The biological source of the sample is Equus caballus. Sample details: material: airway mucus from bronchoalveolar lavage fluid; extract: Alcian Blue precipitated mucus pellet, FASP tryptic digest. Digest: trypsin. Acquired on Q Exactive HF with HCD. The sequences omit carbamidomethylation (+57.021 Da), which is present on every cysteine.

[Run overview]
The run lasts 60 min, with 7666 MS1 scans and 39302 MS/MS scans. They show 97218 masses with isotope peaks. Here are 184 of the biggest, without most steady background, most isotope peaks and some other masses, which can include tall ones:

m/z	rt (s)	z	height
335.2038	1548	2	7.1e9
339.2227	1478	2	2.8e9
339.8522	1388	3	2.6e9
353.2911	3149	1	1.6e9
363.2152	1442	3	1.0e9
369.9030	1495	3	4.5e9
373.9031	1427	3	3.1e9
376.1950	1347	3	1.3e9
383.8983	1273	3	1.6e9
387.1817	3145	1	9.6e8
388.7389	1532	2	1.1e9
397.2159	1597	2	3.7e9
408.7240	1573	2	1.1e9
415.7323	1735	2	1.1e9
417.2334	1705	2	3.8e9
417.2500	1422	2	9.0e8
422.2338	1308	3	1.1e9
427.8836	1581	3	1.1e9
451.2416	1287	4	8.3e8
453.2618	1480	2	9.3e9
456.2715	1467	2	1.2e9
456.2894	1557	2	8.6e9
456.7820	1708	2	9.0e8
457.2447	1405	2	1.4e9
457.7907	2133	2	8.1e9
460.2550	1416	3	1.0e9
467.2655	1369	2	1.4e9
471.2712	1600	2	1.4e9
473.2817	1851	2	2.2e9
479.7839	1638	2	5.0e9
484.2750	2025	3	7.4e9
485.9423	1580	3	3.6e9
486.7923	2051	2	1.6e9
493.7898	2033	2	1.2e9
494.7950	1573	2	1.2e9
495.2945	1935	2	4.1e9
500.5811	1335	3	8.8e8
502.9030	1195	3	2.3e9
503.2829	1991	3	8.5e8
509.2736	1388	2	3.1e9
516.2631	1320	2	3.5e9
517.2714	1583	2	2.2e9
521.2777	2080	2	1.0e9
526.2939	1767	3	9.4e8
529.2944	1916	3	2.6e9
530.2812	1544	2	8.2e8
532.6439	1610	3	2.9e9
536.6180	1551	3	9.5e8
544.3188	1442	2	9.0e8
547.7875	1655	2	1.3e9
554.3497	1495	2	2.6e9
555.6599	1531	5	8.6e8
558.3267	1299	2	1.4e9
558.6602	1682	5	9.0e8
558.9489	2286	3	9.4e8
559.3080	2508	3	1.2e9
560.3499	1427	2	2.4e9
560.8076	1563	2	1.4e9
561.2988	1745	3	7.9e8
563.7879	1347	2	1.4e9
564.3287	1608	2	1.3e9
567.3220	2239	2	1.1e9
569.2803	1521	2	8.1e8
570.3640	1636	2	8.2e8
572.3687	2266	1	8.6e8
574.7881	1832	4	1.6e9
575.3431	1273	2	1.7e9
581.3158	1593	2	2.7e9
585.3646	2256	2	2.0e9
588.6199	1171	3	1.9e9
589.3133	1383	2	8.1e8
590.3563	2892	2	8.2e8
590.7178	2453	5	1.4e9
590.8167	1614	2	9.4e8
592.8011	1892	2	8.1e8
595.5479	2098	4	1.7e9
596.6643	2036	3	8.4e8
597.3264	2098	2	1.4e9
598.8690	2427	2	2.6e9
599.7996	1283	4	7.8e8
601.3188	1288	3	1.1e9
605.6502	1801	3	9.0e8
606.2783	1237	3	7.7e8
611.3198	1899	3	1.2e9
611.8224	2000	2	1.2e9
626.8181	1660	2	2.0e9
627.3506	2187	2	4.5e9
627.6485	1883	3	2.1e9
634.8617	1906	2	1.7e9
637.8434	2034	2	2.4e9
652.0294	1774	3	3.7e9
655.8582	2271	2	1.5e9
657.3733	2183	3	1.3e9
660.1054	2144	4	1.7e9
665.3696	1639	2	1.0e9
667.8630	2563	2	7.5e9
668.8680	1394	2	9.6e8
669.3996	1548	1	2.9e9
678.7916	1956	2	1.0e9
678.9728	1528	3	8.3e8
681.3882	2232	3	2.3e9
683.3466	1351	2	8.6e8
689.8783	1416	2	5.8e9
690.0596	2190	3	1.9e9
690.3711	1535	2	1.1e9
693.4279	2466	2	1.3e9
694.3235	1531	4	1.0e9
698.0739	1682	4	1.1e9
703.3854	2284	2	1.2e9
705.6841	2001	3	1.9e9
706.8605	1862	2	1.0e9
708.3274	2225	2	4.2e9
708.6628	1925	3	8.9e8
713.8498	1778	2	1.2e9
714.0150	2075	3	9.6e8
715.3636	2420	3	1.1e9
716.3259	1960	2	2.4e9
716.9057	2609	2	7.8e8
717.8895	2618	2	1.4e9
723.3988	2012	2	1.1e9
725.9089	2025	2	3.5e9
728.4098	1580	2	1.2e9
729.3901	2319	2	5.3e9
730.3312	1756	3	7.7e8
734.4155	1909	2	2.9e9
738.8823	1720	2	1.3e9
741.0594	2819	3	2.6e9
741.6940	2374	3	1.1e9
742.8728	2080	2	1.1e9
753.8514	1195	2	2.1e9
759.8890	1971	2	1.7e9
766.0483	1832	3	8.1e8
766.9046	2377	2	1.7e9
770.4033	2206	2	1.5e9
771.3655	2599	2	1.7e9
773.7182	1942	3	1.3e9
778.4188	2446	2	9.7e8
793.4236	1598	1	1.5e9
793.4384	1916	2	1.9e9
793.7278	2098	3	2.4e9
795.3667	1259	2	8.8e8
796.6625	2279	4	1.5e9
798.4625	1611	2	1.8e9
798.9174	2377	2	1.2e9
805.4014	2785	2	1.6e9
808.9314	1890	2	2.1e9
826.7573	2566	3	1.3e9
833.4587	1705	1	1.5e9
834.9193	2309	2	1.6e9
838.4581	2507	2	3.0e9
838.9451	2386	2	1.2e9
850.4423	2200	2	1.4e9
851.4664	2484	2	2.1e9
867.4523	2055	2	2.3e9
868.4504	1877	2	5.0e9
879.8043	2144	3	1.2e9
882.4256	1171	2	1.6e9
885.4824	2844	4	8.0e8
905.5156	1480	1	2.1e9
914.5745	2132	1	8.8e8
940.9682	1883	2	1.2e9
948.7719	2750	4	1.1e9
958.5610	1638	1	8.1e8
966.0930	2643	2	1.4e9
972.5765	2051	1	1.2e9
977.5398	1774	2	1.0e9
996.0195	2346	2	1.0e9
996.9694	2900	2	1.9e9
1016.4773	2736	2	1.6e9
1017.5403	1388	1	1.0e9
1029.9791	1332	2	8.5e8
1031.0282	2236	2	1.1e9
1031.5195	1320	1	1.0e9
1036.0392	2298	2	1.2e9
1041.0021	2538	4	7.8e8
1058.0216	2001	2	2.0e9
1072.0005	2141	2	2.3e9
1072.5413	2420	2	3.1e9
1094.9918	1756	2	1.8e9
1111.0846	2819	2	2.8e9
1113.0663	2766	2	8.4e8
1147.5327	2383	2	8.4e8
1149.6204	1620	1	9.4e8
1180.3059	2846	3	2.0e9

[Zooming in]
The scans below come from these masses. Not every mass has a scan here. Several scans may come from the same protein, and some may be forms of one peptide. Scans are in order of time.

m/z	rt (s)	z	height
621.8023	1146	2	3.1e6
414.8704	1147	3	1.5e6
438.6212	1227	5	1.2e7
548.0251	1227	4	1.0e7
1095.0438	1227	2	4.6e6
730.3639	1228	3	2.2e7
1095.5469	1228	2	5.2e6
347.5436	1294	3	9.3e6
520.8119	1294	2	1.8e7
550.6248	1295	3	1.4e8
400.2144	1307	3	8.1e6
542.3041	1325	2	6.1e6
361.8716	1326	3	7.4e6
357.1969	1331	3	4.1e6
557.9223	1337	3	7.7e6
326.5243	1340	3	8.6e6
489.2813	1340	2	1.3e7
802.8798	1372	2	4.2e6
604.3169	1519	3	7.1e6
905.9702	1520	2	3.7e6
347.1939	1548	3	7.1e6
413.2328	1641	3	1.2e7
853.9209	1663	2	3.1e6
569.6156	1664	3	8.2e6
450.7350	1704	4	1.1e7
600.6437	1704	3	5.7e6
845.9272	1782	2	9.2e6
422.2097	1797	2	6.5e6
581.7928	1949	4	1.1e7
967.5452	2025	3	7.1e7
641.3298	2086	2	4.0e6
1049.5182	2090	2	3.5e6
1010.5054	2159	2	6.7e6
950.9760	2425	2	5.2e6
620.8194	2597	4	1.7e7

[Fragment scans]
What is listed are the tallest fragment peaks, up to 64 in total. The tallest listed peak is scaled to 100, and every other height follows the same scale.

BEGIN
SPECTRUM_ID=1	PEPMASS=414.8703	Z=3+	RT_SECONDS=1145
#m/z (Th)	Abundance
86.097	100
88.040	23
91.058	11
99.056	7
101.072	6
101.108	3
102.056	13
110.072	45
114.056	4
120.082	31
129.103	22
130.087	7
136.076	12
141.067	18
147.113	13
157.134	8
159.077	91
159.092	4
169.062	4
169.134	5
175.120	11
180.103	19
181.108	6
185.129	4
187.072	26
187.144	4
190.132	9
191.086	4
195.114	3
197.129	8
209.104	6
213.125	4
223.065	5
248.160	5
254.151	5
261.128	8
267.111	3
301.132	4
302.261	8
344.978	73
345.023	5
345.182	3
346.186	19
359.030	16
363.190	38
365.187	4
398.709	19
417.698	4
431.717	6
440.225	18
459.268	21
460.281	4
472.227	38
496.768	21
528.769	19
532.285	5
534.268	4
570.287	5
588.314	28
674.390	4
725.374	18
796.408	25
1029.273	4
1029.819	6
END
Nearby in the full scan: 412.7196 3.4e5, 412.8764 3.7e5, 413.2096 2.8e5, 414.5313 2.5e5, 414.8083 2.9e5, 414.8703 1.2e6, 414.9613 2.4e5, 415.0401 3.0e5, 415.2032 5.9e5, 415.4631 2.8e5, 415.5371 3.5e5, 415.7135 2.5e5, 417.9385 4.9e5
Matches:
- DALM(ox)AHELGNR [very high]
Explained peaks:
86.097: imm L/I
88.040: a1
102.056: imm E
110.072: imm H
157.134: internal AL-CO
159.077: a2
169.062: b2-H2O
175.120: y1
181.108: internal AH-CO
185.129: internal AL
187.072: b2
209.104: internal AH
261.128: internal LM(ox)
267.111: internal HE
346.186: y3
363.190: y6++
398.709: y7++
440.225: y8-CH4SO++
459.268: y4
472.227: y8++
496.768: y9-CH4SO++
528.769: y9++
588.314: y5
725.374: y6
796.408: y7

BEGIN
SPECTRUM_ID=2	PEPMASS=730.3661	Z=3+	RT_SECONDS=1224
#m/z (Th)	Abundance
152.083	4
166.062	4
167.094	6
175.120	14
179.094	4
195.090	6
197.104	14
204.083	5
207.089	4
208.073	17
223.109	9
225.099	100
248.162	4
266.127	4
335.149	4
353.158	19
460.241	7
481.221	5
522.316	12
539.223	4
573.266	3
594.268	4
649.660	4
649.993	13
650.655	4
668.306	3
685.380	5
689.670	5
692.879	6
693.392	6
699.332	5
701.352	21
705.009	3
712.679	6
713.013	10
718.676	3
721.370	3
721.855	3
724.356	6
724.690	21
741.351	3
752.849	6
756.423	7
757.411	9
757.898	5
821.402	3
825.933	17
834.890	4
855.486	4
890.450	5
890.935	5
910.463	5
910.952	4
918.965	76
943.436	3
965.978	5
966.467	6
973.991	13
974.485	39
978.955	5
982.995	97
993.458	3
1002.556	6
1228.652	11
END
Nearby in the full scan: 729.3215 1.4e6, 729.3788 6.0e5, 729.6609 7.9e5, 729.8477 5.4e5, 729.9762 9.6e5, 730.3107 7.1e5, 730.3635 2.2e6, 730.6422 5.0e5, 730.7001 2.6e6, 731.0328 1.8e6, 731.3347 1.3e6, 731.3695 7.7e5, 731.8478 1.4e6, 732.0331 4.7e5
Matches:
- SHQGEHERPEFVAYPHLR [very high]
Explained peaks:
175.120: y1
197.104: a2
207.089: b2-H2O
225.099: b2
266.127: internal HQ
335.149: b3-H2O
353.158: b3
481.221: b8++
522.316: y4
539.223: b5
594.268: b10++
685.380: y5
692.879: y11++
701.352: y17+++
724.356: prec-H2O+++
724.690: prec-NH3+++
752.849: b13++
756.423: y6
757.411: y12++
825.933: y13++
855.486: y7
890.450: y14++
918.965: y15++
973.991: y16-H2O++
974.485: y16-NH3++
982.995: y16++
1002.556: y8
1228.652: y10

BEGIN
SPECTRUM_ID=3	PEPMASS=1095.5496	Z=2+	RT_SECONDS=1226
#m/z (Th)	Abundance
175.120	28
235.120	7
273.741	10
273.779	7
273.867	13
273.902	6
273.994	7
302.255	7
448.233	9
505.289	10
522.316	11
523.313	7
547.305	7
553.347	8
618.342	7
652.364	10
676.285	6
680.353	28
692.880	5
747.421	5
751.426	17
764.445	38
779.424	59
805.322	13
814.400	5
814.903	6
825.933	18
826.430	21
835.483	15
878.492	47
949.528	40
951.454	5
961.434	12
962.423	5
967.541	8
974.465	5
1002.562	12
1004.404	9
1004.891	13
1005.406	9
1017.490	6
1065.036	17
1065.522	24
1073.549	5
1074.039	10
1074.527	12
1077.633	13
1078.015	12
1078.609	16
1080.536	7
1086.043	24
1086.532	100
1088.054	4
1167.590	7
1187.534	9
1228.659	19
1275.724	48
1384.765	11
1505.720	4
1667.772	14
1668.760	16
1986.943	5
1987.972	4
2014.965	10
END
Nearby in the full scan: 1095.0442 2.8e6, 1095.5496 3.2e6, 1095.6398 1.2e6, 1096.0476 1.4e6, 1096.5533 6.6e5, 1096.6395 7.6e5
Matches:
- SHQGEHERPEFVAYPHLR as its M+1 isotope [high]
Explained peaks:
175.120: y1
505.289: y4-NH3
522.316: y4
676.285: b6
692.880: y11++
805.322: b7
825.933: y13++
826.430: y13++ isotope
951.454: b16++
961.434: b8
974.465: y16-NH3++
1002.562: y8
1086.043: prec-H2O++
1086.532: prec-NH3++
1187.534: b10
1228.659: y10
1384.765: y11
1667.772: b14
2014.965: b17

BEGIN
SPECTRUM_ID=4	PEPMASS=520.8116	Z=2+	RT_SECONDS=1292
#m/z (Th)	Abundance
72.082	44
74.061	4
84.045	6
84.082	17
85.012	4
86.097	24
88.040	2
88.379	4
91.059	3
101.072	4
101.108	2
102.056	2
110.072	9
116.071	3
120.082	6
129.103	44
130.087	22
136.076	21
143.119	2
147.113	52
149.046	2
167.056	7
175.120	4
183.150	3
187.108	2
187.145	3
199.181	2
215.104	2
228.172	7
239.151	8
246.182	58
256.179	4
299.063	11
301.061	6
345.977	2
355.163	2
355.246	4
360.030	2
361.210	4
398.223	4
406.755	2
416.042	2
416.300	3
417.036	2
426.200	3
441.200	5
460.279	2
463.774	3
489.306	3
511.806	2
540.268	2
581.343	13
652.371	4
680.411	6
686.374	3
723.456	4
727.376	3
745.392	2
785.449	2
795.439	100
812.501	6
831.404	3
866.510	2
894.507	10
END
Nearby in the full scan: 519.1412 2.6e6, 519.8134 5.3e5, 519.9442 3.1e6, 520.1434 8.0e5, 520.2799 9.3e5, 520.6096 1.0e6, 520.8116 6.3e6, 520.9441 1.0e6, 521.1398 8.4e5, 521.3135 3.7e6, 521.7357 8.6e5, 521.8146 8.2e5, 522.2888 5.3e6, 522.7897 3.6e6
Matches:
- VRVPEVDVK [very high]
Explained peaks:
72.082: imm V
84.045: imm E-H2O
84.082: imm K-NH3
88.040: imm D
101.108: imm K
102.056: imm E
129.103: y1-H2O
130.087: y1-NH3
147.113: y1
187.108: internal VD-CO
215.104: internal VD
228.172: y2-H2O
239.151: b2-NH3
246.182: y2
256.179: b2
355.246: b3
361.210: y3
398.223: b7++
441.200: internal PEVD
460.279: y4
511.806: prec-H2O++
540.268: internal PEVDV
581.343: b5
680.411: b6
686.374: y6
785.449: y7
795.439: b7
866.510: a8
894.507: b8

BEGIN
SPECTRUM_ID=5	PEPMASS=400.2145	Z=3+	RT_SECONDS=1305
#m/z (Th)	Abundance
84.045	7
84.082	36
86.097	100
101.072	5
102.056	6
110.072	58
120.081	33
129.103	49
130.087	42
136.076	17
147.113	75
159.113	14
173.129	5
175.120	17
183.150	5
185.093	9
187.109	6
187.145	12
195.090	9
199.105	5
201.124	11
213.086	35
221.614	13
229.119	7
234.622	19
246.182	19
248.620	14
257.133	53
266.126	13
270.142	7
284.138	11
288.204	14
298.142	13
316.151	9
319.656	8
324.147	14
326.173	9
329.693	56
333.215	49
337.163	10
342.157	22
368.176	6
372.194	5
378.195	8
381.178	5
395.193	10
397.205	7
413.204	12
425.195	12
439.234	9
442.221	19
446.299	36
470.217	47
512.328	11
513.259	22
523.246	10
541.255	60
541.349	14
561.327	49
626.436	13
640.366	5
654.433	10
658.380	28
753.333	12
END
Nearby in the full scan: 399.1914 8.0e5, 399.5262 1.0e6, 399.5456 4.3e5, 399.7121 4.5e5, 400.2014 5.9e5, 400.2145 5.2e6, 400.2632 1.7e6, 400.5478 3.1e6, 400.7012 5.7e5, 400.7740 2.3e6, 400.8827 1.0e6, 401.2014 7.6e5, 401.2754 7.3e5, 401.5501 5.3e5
Matches:
- GFHGAAPDISVK [very high]
Explained peaks:
84.082: imm K-NH3
86.097: imm L/I
110.072: imm H
120.081: imm F
129.103: y1-H2O
130.087: y1-NH3
147.113: y1
159.113: internal SV-CO
173.129: internal IS-CO
185.093: internal PD-CO
187.109: internal SV
195.090: internal HG
201.124: internal IS
213.086: internal PD
229.119: internal DI
246.182: y2
266.126: internal HGA
298.142: internal DIS-H2O
316.151: internal DIS
319.656: b7++
324.147: b3-H2O
326.173: internal PDI
329.693: y6++
333.215: y3
337.163: internal HGAA
342.157: b3
413.204: internal PDIS
442.221: a5
446.299: y4
470.217: b5
513.259: a6
523.246: b6-H2O
541.255: b6
561.327: y5
640.366: y6-H2O
658.380: y6
753.333: b8

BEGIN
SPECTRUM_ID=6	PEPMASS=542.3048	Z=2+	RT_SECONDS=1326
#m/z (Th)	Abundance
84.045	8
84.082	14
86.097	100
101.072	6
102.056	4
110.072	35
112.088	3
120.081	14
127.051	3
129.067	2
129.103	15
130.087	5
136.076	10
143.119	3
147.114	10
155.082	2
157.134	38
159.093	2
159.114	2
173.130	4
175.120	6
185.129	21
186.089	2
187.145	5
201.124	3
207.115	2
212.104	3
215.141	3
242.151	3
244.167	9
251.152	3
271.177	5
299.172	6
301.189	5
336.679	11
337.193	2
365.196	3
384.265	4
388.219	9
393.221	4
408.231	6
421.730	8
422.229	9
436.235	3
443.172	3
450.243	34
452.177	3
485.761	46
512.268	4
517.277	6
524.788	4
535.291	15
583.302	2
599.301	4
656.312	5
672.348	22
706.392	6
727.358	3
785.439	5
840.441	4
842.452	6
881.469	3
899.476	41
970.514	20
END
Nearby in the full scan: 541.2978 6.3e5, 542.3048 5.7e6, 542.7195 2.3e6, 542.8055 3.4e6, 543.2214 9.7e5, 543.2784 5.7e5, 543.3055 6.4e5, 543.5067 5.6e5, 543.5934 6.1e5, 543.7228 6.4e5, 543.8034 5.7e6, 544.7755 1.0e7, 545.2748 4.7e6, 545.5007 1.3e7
Matches:
- LAGGLHFSGPK [very high]
Explained peaks:
84.082: imm K-NH3
86.097: imm L/I
101.072: internal AG-CO
110.072: imm H
120.081: imm F
129.067: internal AG
129.103: y1-H2O
130.087: y1-NH3
147.114: y1
155.082: internal GP
157.134: a2
185.129: b2
186.089: internal AGG
242.151: b3
244.167: y2
251.152: internal LH
271.177: a4
299.172: b4
301.189: y3
336.679: y6++
365.196: internal GGLH
388.219: y4
393.221: y7++
421.730: y8++
422.229: y8++ isotope
450.243: y9++
485.761: y10++
517.277: y5-H2O
535.291: y5
672.348: y6
785.439: y7
840.441: b9
842.452: y8
881.469: y9-H2O
899.476: y9
970.514: y10

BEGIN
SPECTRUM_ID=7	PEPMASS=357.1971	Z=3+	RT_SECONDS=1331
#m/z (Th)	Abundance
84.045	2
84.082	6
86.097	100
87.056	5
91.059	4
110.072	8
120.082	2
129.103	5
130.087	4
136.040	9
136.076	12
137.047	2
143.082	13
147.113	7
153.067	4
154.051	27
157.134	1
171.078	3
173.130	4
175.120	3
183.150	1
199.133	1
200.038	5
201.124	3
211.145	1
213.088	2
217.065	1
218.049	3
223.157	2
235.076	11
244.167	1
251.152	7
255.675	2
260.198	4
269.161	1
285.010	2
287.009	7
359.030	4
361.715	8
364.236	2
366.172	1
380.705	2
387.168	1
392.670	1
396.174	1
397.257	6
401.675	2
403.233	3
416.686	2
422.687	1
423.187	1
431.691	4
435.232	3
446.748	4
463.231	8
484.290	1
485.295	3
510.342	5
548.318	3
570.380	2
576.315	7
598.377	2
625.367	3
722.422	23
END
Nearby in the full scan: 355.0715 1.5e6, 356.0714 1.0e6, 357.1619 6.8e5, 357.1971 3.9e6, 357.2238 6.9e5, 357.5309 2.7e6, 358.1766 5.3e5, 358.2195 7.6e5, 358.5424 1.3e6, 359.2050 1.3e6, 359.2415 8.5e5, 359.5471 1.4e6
Matches:
- ISM(ox)PDIHLK [very high]
Explained peaks:
84.082: imm K-NH3
86.097: imm L/I
110.072: imm H
129.103: y1-H2O
130.087: y1-NH3
147.113: y1
173.130: a2
199.133: y3++
201.124: b2
213.088: internal PD
217.065: internal SM(ox)-H2O
223.157: internal IH-CO
235.076: internal SM(ox)
251.152: internal IH
255.675: y4++
260.198: y2
361.715: y6++
364.236: internal IHL
397.257: y3
403.233: y7-CH4SO++
435.232: y7++
463.231: internal PDIH
510.342: y4
576.315: internal PDIHL
625.367: y5
722.422: y6

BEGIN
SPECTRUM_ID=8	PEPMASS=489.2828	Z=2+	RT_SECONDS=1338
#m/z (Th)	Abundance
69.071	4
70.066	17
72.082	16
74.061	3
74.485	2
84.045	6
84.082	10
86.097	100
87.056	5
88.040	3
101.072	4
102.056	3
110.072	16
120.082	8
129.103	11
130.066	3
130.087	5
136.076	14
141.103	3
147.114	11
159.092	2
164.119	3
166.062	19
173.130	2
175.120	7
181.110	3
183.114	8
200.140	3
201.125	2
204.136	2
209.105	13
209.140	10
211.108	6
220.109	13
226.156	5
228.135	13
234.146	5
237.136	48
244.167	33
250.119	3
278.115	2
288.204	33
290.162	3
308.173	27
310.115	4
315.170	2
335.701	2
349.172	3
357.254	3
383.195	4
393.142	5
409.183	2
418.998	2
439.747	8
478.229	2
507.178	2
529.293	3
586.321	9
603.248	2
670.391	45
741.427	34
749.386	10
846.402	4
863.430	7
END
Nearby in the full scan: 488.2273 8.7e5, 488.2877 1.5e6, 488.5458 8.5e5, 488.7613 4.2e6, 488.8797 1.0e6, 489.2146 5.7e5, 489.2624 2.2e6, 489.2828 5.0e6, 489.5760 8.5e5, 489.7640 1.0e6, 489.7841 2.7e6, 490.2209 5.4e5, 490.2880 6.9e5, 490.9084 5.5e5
Matches:
- VHAPGLDLR [very high]
Explained peaks:
70.066: imm P
72.082: imm V
86.097: imm L/I
88.040: imm D
110.072: imm H
175.120: y1
181.110: internal HA-CO
209.105: internal HA
209.140: a2
237.136: b2
288.204: y2
290.162: b3-H2O
308.173: b3
335.701: y6++
383.195: internal PGLD
439.747: y8++
670.391: y6
741.427: y7

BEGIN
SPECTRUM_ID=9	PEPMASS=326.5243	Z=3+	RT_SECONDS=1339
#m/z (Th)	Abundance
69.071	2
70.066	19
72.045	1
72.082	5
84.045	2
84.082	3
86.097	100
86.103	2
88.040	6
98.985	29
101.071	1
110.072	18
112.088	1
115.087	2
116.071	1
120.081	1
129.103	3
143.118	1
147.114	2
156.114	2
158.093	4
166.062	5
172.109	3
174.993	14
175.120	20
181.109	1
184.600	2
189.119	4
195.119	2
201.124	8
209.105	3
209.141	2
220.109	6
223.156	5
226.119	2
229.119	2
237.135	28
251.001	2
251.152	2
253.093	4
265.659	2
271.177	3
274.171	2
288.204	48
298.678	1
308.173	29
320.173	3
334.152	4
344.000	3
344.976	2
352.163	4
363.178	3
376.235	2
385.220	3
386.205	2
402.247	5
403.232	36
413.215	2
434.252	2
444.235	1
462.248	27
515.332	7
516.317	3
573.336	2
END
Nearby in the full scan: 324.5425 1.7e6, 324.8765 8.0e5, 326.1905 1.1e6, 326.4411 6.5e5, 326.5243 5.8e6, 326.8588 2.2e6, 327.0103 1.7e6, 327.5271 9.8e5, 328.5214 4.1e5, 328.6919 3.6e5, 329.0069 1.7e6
The same neutral mass as scan 8, at another charge and at about the same time. Recurring here: scan 8's b2, b3, y1 and y2.
Matches:
- VHAPGLDLR [very high]
Explained peaks:
70.066: imm P
72.082: imm V
86.097: imm L/I
88.040: imm D
110.072: imm H
112.088: imm R-NH3
158.093: y1-NH3
175.120: y1
181.109: internal HA-CO
201.124: internal LD-CO
209.105: internal HA
209.141: a2
226.119: internal APG
229.119: internal LD
237.135: b2
271.177: y2-NH3
288.204: y2
308.173: b3
363.178: internal HAPG
385.220: y3-H2O
386.205: y3-NH3
403.232: y3
434.252: a5
444.235: b5-H2O
462.248: b5
516.317: y4
573.336: y5

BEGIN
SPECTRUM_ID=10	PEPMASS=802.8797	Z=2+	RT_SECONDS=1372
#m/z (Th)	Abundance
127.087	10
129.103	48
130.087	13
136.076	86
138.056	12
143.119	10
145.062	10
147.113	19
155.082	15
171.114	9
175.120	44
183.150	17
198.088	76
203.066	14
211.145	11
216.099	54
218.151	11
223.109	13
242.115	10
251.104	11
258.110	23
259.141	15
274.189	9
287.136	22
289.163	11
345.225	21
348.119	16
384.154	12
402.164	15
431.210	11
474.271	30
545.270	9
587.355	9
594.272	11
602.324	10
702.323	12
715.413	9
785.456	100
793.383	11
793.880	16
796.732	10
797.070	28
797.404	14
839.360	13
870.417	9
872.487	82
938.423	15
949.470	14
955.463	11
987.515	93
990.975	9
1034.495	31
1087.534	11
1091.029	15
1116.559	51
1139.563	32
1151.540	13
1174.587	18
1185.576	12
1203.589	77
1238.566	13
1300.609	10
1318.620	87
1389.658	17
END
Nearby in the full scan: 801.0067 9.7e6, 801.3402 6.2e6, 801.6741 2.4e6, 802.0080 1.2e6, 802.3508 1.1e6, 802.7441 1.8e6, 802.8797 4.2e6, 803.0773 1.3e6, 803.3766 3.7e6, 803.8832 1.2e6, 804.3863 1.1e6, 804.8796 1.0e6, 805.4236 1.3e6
Matches:
- GSAADSEDSPTIEAVR [very high]
Explained peaks:
143.119: internal AV-CO
145.062: b2
171.114: internal AV
175.120: y1
198.088: b3-H2O
203.066: internal DS
216.099: b3
258.110: internal AAD
259.141: a4
274.189: y2
287.136: b4
345.225: y3
384.154: b5-H2O
402.164: b5
474.271: y4
587.355: y5
785.456: y7
793.880: prec-H2O++
872.487: y8
987.515: y9
1116.559: y10
1185.576: y11-H2O
1203.589: y11
1300.609: y12-H2O
1318.620: y12
1389.658: y13

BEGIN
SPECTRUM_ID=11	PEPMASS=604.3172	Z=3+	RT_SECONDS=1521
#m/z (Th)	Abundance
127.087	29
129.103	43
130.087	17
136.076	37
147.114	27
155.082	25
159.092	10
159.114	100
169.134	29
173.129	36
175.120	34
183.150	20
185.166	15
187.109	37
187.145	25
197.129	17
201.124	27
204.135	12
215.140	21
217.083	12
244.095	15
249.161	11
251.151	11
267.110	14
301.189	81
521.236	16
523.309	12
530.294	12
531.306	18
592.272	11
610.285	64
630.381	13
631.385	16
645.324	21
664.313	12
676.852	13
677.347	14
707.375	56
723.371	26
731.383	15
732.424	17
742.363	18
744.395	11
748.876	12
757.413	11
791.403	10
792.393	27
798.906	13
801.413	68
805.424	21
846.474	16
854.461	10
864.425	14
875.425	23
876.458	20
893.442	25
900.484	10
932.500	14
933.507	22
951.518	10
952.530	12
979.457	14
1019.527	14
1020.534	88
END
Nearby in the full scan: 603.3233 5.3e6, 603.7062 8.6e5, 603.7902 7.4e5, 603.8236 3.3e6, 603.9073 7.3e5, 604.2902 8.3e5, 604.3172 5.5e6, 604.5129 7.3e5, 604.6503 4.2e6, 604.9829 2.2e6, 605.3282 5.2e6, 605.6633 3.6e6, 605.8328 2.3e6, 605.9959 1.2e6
Matches:
- HELTEISTVGVDTQPGK [very high]
Explained peaks:
129.103: y1-H2O
130.087: y1-NH3
147.114: y1
187.109: y2-NH3
204.135: y2
267.110: b2
301.189: y3
530.294: y5
592.272: b5-H2O
610.285: b5
645.324: y6
707.375: y14-H2O++
723.371: b6
744.395: y7
792.393: b7-H2O
801.413: y8
893.442: b8-H2O
900.484: y9

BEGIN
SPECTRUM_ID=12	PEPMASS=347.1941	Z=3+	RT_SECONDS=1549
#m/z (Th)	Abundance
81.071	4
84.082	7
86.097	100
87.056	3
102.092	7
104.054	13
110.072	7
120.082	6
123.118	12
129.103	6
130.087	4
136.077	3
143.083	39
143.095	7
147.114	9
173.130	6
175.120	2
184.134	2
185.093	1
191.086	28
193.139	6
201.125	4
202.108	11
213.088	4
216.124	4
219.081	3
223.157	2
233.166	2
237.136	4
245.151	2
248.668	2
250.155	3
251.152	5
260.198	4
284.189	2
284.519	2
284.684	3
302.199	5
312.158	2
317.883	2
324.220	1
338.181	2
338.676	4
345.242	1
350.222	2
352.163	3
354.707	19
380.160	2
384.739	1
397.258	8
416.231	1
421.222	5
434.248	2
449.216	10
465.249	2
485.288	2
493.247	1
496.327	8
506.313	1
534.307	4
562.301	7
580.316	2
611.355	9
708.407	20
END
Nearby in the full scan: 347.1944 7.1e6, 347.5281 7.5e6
Matches:
- ISMPDVHLK [very high]
Explained peaks:
84.082: imm K-NH3
86.097: imm L/I
104.054: imm M
110.072: imm H
129.103: y1-H2O
130.087: y1-NH3
147.114: y1
173.130: a2
185.093: internal PD-CO
191.086: internal SM-CO
201.125: b2
213.088: internal PD
219.081: internal SM
223.157: internal HL-CO
237.136: internal VH
248.668: y4++
251.152: internal HL
260.198: y2
312.158: internal PDV
350.222: internal VHL
352.163: internal DVH
354.707: y6++
397.258: y3
449.216: internal PDVH
465.249: internal DVHL
496.327: y4
562.301: internal PDVHL
611.355: y5
708.407: y6

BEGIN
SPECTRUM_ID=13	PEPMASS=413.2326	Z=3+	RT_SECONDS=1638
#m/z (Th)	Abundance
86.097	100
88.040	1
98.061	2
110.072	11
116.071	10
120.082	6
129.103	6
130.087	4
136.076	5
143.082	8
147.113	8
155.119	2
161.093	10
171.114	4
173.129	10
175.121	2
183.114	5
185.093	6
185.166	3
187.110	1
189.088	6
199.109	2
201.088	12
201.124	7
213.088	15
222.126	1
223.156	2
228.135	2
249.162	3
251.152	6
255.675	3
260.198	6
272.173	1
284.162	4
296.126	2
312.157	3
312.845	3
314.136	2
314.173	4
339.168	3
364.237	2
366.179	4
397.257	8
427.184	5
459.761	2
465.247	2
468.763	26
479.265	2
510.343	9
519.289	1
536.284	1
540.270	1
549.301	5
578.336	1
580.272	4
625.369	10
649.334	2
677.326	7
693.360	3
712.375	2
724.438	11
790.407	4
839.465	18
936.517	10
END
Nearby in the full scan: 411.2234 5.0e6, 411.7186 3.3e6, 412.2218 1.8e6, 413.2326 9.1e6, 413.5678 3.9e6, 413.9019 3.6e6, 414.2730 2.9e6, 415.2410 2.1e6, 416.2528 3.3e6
Matches:
- ISTPDVDLHLK [very high]
Explained peaks:
86.097: imm L/I
88.040: imm D
110.072: imm H
129.103: y1-H2O
130.087: y1-NH3
147.113: y1
161.093: internal ST-CO
171.114: internal TP-CO
173.129: a2
183.114: b2-H2O
185.093: internal PD-CO
189.088: internal ST
199.109: internal TP
201.124: b2
213.088: internal PD
223.156: internal LH-CO
251.152: internal LH
255.675: y4++
260.198: y2
284.162: b3-H2O
296.126: internal TPD-H2O
312.157: internal PDV
312.845: y8+++
314.136: internal TPD
364.237: internal LHL
366.179: internal DLH
397.257: y3
427.184: internal PDVD
459.761: y8-H2O++
465.247: internal VDLH
468.763: y8++
479.265: internal DLHL
510.343: y4
519.289: y9++
540.270: internal PDVDL
625.369: y5
677.326: internal PDVDLH
724.438: y6
839.465: y7
936.517: y8

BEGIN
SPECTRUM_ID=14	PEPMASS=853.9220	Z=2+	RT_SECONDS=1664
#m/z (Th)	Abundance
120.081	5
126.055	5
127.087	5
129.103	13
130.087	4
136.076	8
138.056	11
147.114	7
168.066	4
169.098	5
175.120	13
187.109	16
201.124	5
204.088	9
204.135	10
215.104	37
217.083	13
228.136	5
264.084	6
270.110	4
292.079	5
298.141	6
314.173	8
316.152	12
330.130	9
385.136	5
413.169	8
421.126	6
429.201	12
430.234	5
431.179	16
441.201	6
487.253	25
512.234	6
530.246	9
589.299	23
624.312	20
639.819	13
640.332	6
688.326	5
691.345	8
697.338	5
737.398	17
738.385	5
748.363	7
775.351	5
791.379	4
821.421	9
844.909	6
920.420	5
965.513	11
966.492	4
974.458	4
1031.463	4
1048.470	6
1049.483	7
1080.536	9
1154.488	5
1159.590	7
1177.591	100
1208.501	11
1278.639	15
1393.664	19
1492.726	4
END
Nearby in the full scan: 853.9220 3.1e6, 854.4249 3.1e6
Matches:
- VDVDTPDIDIHGPEGK [very high]
Explained peaks:
129.103: y1-H2O
130.087: y1-NH3
147.114: y1
187.109: a2
204.135: y2
215.104: b2
217.083: internal DT
314.173: b3
316.152: y3-NH3
330.130: internal DVD
429.201: b4
430.234: y4
431.179: internal DVDT
441.201: internal PDID
487.253: y5
512.234: b5-H2O
530.246: b5
589.299: y11++
624.312: y6
639.819: y12++
688.326: y13-H2O++
691.345: internal PDIDIH
697.338: y13++
737.398: y7
844.909: prec-H2O++
965.513: y9
1080.536: y10
1159.590: y11-H2O
1177.591: y11
1278.639: y12
1393.664: y13
1492.726: y14

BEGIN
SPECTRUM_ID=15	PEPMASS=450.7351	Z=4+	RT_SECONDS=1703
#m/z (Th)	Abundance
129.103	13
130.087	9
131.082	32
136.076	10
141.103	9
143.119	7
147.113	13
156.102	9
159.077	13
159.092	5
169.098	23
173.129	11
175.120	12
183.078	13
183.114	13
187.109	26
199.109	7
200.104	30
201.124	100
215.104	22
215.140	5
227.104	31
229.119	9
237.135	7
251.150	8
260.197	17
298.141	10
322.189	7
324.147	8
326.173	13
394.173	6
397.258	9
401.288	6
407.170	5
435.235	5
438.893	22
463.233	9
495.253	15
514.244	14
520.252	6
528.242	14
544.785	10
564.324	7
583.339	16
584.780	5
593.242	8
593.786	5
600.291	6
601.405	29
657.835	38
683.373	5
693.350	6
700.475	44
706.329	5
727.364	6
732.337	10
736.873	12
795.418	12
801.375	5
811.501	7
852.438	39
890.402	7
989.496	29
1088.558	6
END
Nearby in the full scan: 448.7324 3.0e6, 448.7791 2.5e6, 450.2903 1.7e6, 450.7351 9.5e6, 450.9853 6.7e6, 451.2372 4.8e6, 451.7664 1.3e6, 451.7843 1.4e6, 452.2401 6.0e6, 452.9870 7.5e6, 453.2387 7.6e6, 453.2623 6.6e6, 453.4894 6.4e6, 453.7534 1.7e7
Matches:
- VDISAPEVHGPDWHLK [very high]
Explained peaks:
129.103: y1-H2O
130.087: y1-NH3
147.113: y1
159.092: imm W
187.109: a2
215.104: b2
260.197: y2
298.141: internal APE
326.173: internal PEV
397.258: y3
407.170: internal HGPD
438.893: y11+++
463.233: internal PEVH
495.253: y8++
514.244: b14+++
520.252: internal PEVHG
544.785: y9++
583.339: y4
600.291: b12-H2O++
657.835: y11++
693.350: y12++
736.873: y13++
795.418: y6
852.438: y7
989.496: y8
1088.558: y9

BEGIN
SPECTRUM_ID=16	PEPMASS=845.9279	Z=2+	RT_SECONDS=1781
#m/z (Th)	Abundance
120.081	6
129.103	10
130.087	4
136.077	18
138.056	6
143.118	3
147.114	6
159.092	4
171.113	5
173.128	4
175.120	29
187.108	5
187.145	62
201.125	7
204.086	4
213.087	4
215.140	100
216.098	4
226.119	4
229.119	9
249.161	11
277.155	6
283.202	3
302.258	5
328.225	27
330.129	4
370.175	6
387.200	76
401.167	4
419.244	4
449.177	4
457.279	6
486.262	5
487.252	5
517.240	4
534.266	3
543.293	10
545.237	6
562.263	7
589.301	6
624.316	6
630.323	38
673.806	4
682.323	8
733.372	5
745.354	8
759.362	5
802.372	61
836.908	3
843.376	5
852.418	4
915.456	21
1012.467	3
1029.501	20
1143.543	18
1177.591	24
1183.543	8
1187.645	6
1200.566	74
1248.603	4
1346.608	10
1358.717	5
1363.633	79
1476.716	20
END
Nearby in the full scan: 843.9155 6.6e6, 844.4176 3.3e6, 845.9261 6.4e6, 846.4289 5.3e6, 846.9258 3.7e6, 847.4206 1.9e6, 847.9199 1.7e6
Matches:
- IDVDAPDIDIHGPEGK [high]
Explained peaks:
129.103: y1-H2O
130.087: y1-NH3
147.114: y1
187.108: y2-NH3
201.125: a2
229.119: b2
487.252: y5
589.301: y11++
624.316: y6
673.806: y13-NH3++
682.323: y13++
836.908: prec-H2O++
852.418: y8
1177.591: y11
1248.603: y12
1346.608: y13-NH3
1363.633: y13

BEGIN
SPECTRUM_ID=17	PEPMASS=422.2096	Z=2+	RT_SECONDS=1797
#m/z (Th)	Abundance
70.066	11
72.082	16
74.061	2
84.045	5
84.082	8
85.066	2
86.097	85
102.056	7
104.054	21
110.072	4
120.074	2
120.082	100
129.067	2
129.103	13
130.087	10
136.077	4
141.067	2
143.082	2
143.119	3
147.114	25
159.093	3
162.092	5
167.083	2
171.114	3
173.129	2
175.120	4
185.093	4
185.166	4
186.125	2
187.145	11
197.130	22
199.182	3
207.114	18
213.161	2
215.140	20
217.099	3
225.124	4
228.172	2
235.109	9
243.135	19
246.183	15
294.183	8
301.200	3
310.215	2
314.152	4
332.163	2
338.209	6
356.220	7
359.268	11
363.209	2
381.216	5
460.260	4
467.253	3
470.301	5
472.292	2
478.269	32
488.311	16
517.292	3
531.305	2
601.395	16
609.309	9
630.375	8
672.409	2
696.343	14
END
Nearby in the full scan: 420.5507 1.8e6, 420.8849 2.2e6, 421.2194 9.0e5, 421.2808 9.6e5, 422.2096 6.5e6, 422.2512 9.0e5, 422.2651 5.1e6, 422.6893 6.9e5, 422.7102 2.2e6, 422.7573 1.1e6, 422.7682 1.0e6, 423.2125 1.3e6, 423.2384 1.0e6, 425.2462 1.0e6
Matches:
- FSMPSFK [high]
Explained peaks:
70.066: imm P
84.082: imm K-NH3
104.054: imm M
120.082: imm F
129.103: y1-H2O
130.087: y1-NH3
147.114: y1
167.083: internal PS-H2O
185.093: internal PS
207.114: a2
217.099: b2-H2O
235.109: b2
294.183: y2
314.152: internal PSF-H2O
332.163: internal PSF
381.216: y3
460.260: y4-H2O
478.269: y4
609.309: y5
696.343: y6

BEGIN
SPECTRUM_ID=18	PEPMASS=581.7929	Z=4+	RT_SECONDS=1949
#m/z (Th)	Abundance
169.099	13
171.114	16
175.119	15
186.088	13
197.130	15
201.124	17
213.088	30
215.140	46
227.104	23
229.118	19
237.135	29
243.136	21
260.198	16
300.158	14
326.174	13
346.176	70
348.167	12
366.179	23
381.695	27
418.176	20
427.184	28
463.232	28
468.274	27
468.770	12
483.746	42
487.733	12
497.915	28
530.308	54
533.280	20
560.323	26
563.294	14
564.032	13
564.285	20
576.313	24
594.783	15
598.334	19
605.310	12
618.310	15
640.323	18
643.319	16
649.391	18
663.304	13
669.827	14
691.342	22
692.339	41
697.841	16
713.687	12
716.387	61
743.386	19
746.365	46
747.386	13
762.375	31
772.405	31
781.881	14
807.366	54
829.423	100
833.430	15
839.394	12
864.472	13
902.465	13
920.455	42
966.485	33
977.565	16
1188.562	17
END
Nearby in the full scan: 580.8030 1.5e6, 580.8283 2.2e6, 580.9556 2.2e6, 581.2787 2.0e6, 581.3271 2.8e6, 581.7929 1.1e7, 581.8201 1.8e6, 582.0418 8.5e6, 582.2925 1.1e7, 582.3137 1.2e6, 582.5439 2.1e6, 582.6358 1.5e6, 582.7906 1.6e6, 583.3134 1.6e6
Matches:
- APEVHLDAPDVDVHGPDWNLK [very high]
Explained peaks:
169.099: b2
260.198: y2
300.158: internal LDA
326.174: internal PEV
348.167: internal EVH-H2O
366.179: internal EVH
381.695: b7++
427.184: internal PDVD
463.232: internal PEVH
483.746: y8++
497.915: y13+++
533.280: y9++
560.323: y4
564.032: y20++++
564.285: y20++++ isotope
576.313: internal PEVHL
640.323: y11++
643.319: y17+++
691.342: internal PEVHLD
697.841: y12++
746.365: y13++
762.375: b7
772.405: y6
781.881: y14++
829.423: y7
833.430: b8
839.394: y15++
966.485: y8

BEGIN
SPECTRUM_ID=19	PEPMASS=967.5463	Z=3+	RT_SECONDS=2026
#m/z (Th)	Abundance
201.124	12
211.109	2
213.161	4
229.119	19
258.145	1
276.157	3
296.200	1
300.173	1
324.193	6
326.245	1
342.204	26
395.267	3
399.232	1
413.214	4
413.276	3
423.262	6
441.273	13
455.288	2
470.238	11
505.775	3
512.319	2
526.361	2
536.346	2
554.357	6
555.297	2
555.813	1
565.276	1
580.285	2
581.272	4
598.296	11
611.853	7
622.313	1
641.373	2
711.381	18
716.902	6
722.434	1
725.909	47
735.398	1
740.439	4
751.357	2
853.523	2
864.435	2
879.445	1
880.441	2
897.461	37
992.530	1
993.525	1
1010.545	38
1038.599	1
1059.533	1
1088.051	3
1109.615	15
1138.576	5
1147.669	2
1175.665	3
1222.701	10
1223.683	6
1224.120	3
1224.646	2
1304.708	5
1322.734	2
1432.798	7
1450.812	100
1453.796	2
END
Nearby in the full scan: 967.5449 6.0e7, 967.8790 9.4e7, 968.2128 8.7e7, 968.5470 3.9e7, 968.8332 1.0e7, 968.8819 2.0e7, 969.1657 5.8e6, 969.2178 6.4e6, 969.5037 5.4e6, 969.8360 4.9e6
Matches: unknown

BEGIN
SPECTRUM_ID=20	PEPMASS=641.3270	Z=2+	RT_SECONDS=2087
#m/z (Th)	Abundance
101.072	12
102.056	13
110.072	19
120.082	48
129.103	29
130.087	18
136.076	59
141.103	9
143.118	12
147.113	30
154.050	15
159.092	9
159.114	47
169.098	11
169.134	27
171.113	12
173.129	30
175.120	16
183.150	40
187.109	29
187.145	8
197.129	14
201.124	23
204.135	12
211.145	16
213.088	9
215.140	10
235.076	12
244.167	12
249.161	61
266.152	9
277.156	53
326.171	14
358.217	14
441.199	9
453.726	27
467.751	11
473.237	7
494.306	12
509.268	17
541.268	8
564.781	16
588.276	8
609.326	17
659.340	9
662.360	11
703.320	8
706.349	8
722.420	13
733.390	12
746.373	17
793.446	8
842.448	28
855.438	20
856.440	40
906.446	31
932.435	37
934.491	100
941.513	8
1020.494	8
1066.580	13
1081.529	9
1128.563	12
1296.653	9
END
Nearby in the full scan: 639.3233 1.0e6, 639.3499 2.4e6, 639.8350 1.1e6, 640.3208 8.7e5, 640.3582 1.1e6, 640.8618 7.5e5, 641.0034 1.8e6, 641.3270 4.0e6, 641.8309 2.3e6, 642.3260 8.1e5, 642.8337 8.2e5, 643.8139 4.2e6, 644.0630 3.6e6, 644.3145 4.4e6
Matches:
- ISM(ox)PDLDFSLK [very high]
Explained peaks:
120.082: imm F
129.103: y1-H2O
130.087: y1-NH3
147.113: y1
173.129: a2
201.124: b2
326.171: internal PDL
441.199: internal PDLD
467.751: y8++
494.306: y4
509.268: y9-CH4SO++
541.268: y9++
609.326: y5
722.420: y6
934.491: y8
1081.529: y9

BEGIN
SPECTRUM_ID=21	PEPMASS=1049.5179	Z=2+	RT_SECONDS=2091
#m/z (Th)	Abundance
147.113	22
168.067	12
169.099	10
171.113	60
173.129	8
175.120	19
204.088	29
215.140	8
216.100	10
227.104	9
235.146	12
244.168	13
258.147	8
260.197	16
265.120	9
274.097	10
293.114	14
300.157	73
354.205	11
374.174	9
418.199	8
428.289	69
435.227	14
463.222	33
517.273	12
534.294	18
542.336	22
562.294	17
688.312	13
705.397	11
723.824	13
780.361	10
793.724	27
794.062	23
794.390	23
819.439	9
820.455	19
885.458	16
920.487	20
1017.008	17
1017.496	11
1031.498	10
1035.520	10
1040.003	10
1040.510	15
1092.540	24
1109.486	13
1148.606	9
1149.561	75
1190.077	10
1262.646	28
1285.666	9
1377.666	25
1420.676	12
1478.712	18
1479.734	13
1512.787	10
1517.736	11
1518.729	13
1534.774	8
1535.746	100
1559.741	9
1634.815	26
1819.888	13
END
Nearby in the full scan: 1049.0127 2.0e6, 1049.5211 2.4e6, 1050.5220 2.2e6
Matches: unassigned

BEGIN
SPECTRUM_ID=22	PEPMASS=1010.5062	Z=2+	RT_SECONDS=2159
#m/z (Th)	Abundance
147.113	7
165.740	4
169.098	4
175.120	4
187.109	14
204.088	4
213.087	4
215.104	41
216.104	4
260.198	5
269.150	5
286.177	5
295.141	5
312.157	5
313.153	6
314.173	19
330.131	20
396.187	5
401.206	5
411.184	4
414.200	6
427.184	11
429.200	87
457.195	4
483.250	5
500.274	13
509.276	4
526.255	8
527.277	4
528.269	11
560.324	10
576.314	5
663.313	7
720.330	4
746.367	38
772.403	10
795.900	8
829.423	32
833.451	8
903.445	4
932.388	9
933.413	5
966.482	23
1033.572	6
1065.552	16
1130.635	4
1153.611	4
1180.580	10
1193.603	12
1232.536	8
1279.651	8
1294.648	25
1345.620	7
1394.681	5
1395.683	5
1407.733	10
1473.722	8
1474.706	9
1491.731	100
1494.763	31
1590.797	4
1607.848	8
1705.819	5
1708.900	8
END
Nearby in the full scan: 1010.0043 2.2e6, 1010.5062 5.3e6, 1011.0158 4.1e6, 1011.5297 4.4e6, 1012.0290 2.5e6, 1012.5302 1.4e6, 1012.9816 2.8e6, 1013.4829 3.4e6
Matches:
- VDVDVPDVDVHGPDWNLK as its M+1 isotope [very high]
Explained peaks:
147.113: y1
187.109: a2
213.087: internal PD
215.104: b2
260.198: y2
286.177: a3
312.157: internal DVP
314.173: b3
330.131: internal DVD
401.206: a4
427.184: internal DVPD
429.200: b4
500.274: a5
526.255: internal PDVDV
528.269: b5
560.324: y4
663.313: internal PDVDVH
746.367: y13++
772.403: y6
795.900: y14++
829.423: y7
966.482: y8
1065.552: y9
1180.580: y10
1279.651: y11
1394.681: y12
1395.683: y12 isotope
1473.722: y13-H2O
1474.706: y13-NH3
1491.731: y13
1590.797: y14
1705.819: y15

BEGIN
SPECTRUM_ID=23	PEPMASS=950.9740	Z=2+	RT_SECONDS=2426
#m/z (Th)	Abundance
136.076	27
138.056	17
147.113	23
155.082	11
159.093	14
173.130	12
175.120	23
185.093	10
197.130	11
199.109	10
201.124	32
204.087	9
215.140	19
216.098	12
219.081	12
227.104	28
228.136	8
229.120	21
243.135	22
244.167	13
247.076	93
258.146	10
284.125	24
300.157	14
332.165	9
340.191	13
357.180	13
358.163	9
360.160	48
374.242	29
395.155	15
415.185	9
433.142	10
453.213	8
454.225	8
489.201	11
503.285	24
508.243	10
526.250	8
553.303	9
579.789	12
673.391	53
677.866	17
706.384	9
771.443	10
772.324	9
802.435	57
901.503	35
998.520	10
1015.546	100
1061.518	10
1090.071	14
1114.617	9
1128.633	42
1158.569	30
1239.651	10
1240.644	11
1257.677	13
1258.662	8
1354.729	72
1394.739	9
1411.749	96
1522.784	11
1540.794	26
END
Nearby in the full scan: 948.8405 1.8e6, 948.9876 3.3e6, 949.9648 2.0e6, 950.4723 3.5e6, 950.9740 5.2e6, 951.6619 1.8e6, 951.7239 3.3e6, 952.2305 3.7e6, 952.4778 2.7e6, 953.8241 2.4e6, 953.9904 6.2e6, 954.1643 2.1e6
Matches:
- MDIEGPEINVEGLEGGLK as its M+1 isotope [very high]
Explained peaks:
147.113: y1
155.082: internal GP
199.109: internal PE-CO
201.124: internal DI-CO
215.140: internal IE-CO
219.081: a2
227.104: internal PE
228.136: internal IN
229.120: internal DI
243.135: internal IE
247.076: b2
284.125: internal EGP
300.157: internal IEG
332.165: a3
340.191: internal PEI
357.180: internal EIN
358.163: internal DIE
360.160: b3
374.242: y4
415.185: internal DIEG
489.201: b4
503.285: y5
553.303: internal PEINV
673.391: y7
677.866: y13++
706.384: y14++
772.324: b7
802.435: y8
901.503: y9
998.520: y10-NH3
1015.546: y10
1128.633: y11
1240.644: y12-NH3
1257.677: y12
1354.729: y13
1411.749: y14
1522.784: y15-H2O
1540.794: y15

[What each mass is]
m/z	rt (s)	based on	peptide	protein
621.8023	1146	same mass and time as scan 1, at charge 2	DALM(ox)AHELGNR	ALAD
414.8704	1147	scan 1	DALM(ox)AHELGNR	ALAD
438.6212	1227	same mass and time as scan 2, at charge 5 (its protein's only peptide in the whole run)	SHQGEHERPEFVAYPHLR	COX6A1 (rests on one peptide)
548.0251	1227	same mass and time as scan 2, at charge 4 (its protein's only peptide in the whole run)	SHQGEHERPEFVAYPHLR	COX6A1 (rests on one peptide)
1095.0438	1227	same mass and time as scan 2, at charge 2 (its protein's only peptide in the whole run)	SHQGEHERPEFVAYPHLR	COX6A1 (rests on one peptide)
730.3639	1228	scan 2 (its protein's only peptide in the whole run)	SHQGEHERPEFVAYPHLR	COX6A1 (rests on one peptide)
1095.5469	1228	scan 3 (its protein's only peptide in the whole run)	SHQGEHERPEFVAYPHLR as its M+1 isotope	COX6A1 (rests on one peptide)
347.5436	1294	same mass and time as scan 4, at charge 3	VRVPEVDVK	AHNAK
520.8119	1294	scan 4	VRVPEVDVK	AHNAK
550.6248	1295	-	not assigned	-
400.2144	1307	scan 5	GFHGAAPDISVK	AHNAK
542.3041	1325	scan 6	LAGGLHFSGPK	AHNAK
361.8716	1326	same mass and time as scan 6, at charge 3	LAGGLHFSGPK	AHNAK
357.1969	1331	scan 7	ISM(ox)PDIHLK	AHNAK
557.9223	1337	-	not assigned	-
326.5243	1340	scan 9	VHAPGLDLR	AHNAK
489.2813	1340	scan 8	VHAPGLDLR	AHNAK
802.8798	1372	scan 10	GSAADSEDSPTIEAVR	ALAD
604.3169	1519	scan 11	HELTEISTVGVDTQPGK	AHNAK
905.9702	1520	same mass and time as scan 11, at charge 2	HELTEISTVGVDTQPGK	AHNAK
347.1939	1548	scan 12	ISMPDVHLK	AHNAK
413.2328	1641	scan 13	ISTPDVDLHLK	AHNAK
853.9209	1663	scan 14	VDVDTPDIDIHGPEGK	AHNAK
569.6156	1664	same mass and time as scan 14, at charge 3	VDVDTPDIDIHGPEGK	AHNAK
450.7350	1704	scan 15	VDISAPEVHGPDWHLK	AHNAK
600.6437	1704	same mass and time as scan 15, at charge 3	VDISAPEVHGPDWHLK	AHNAK
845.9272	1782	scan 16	IDVDAPDIDIHGPEGK	AHNAK
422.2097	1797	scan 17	FSMPSFK	AHNAK
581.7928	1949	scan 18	APEVHLDAPDVDVHGPDWNLK	AHNAK
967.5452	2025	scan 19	not assigned	-
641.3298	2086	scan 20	ISM(ox)PDLDFSLK	AHNAK
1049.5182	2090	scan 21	not assigned	-
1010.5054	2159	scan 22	VDVDVPDVDVHGPDWNLK as its M+1 isotope	AHNAK
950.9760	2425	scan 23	MDIEGPEINVEGLEGGLK as its M+1 isotope	AHNAK
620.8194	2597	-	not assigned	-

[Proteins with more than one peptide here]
- Scans 1 and 10: 2 peptides of Delta-aminolevulinic acid dehydratase (ALAD, F6VCE9). These scans cover residues 127-142 and 216-226 of its 365 residues.
- Scans 4, 5, 6, 7, 8, 9, 11, 12, 13, 14, 15, 16, 17, 18, 20, 22 and 23: 16 peptides of AHNAK nucleoprotein (AHNAK, A0A3Q2HJF2). These scans cover residues 188-204, 598-606, 1134-1140, 1195-1205, 1236-1253, 1855-1863, 1920-1928, 2490-2505, 3249-3264, 3442-3462, 3499-3516, 4085-4100, 4374-4384, 5313-5321, 5528-5539 and 5608-5618 of its 5885 residues.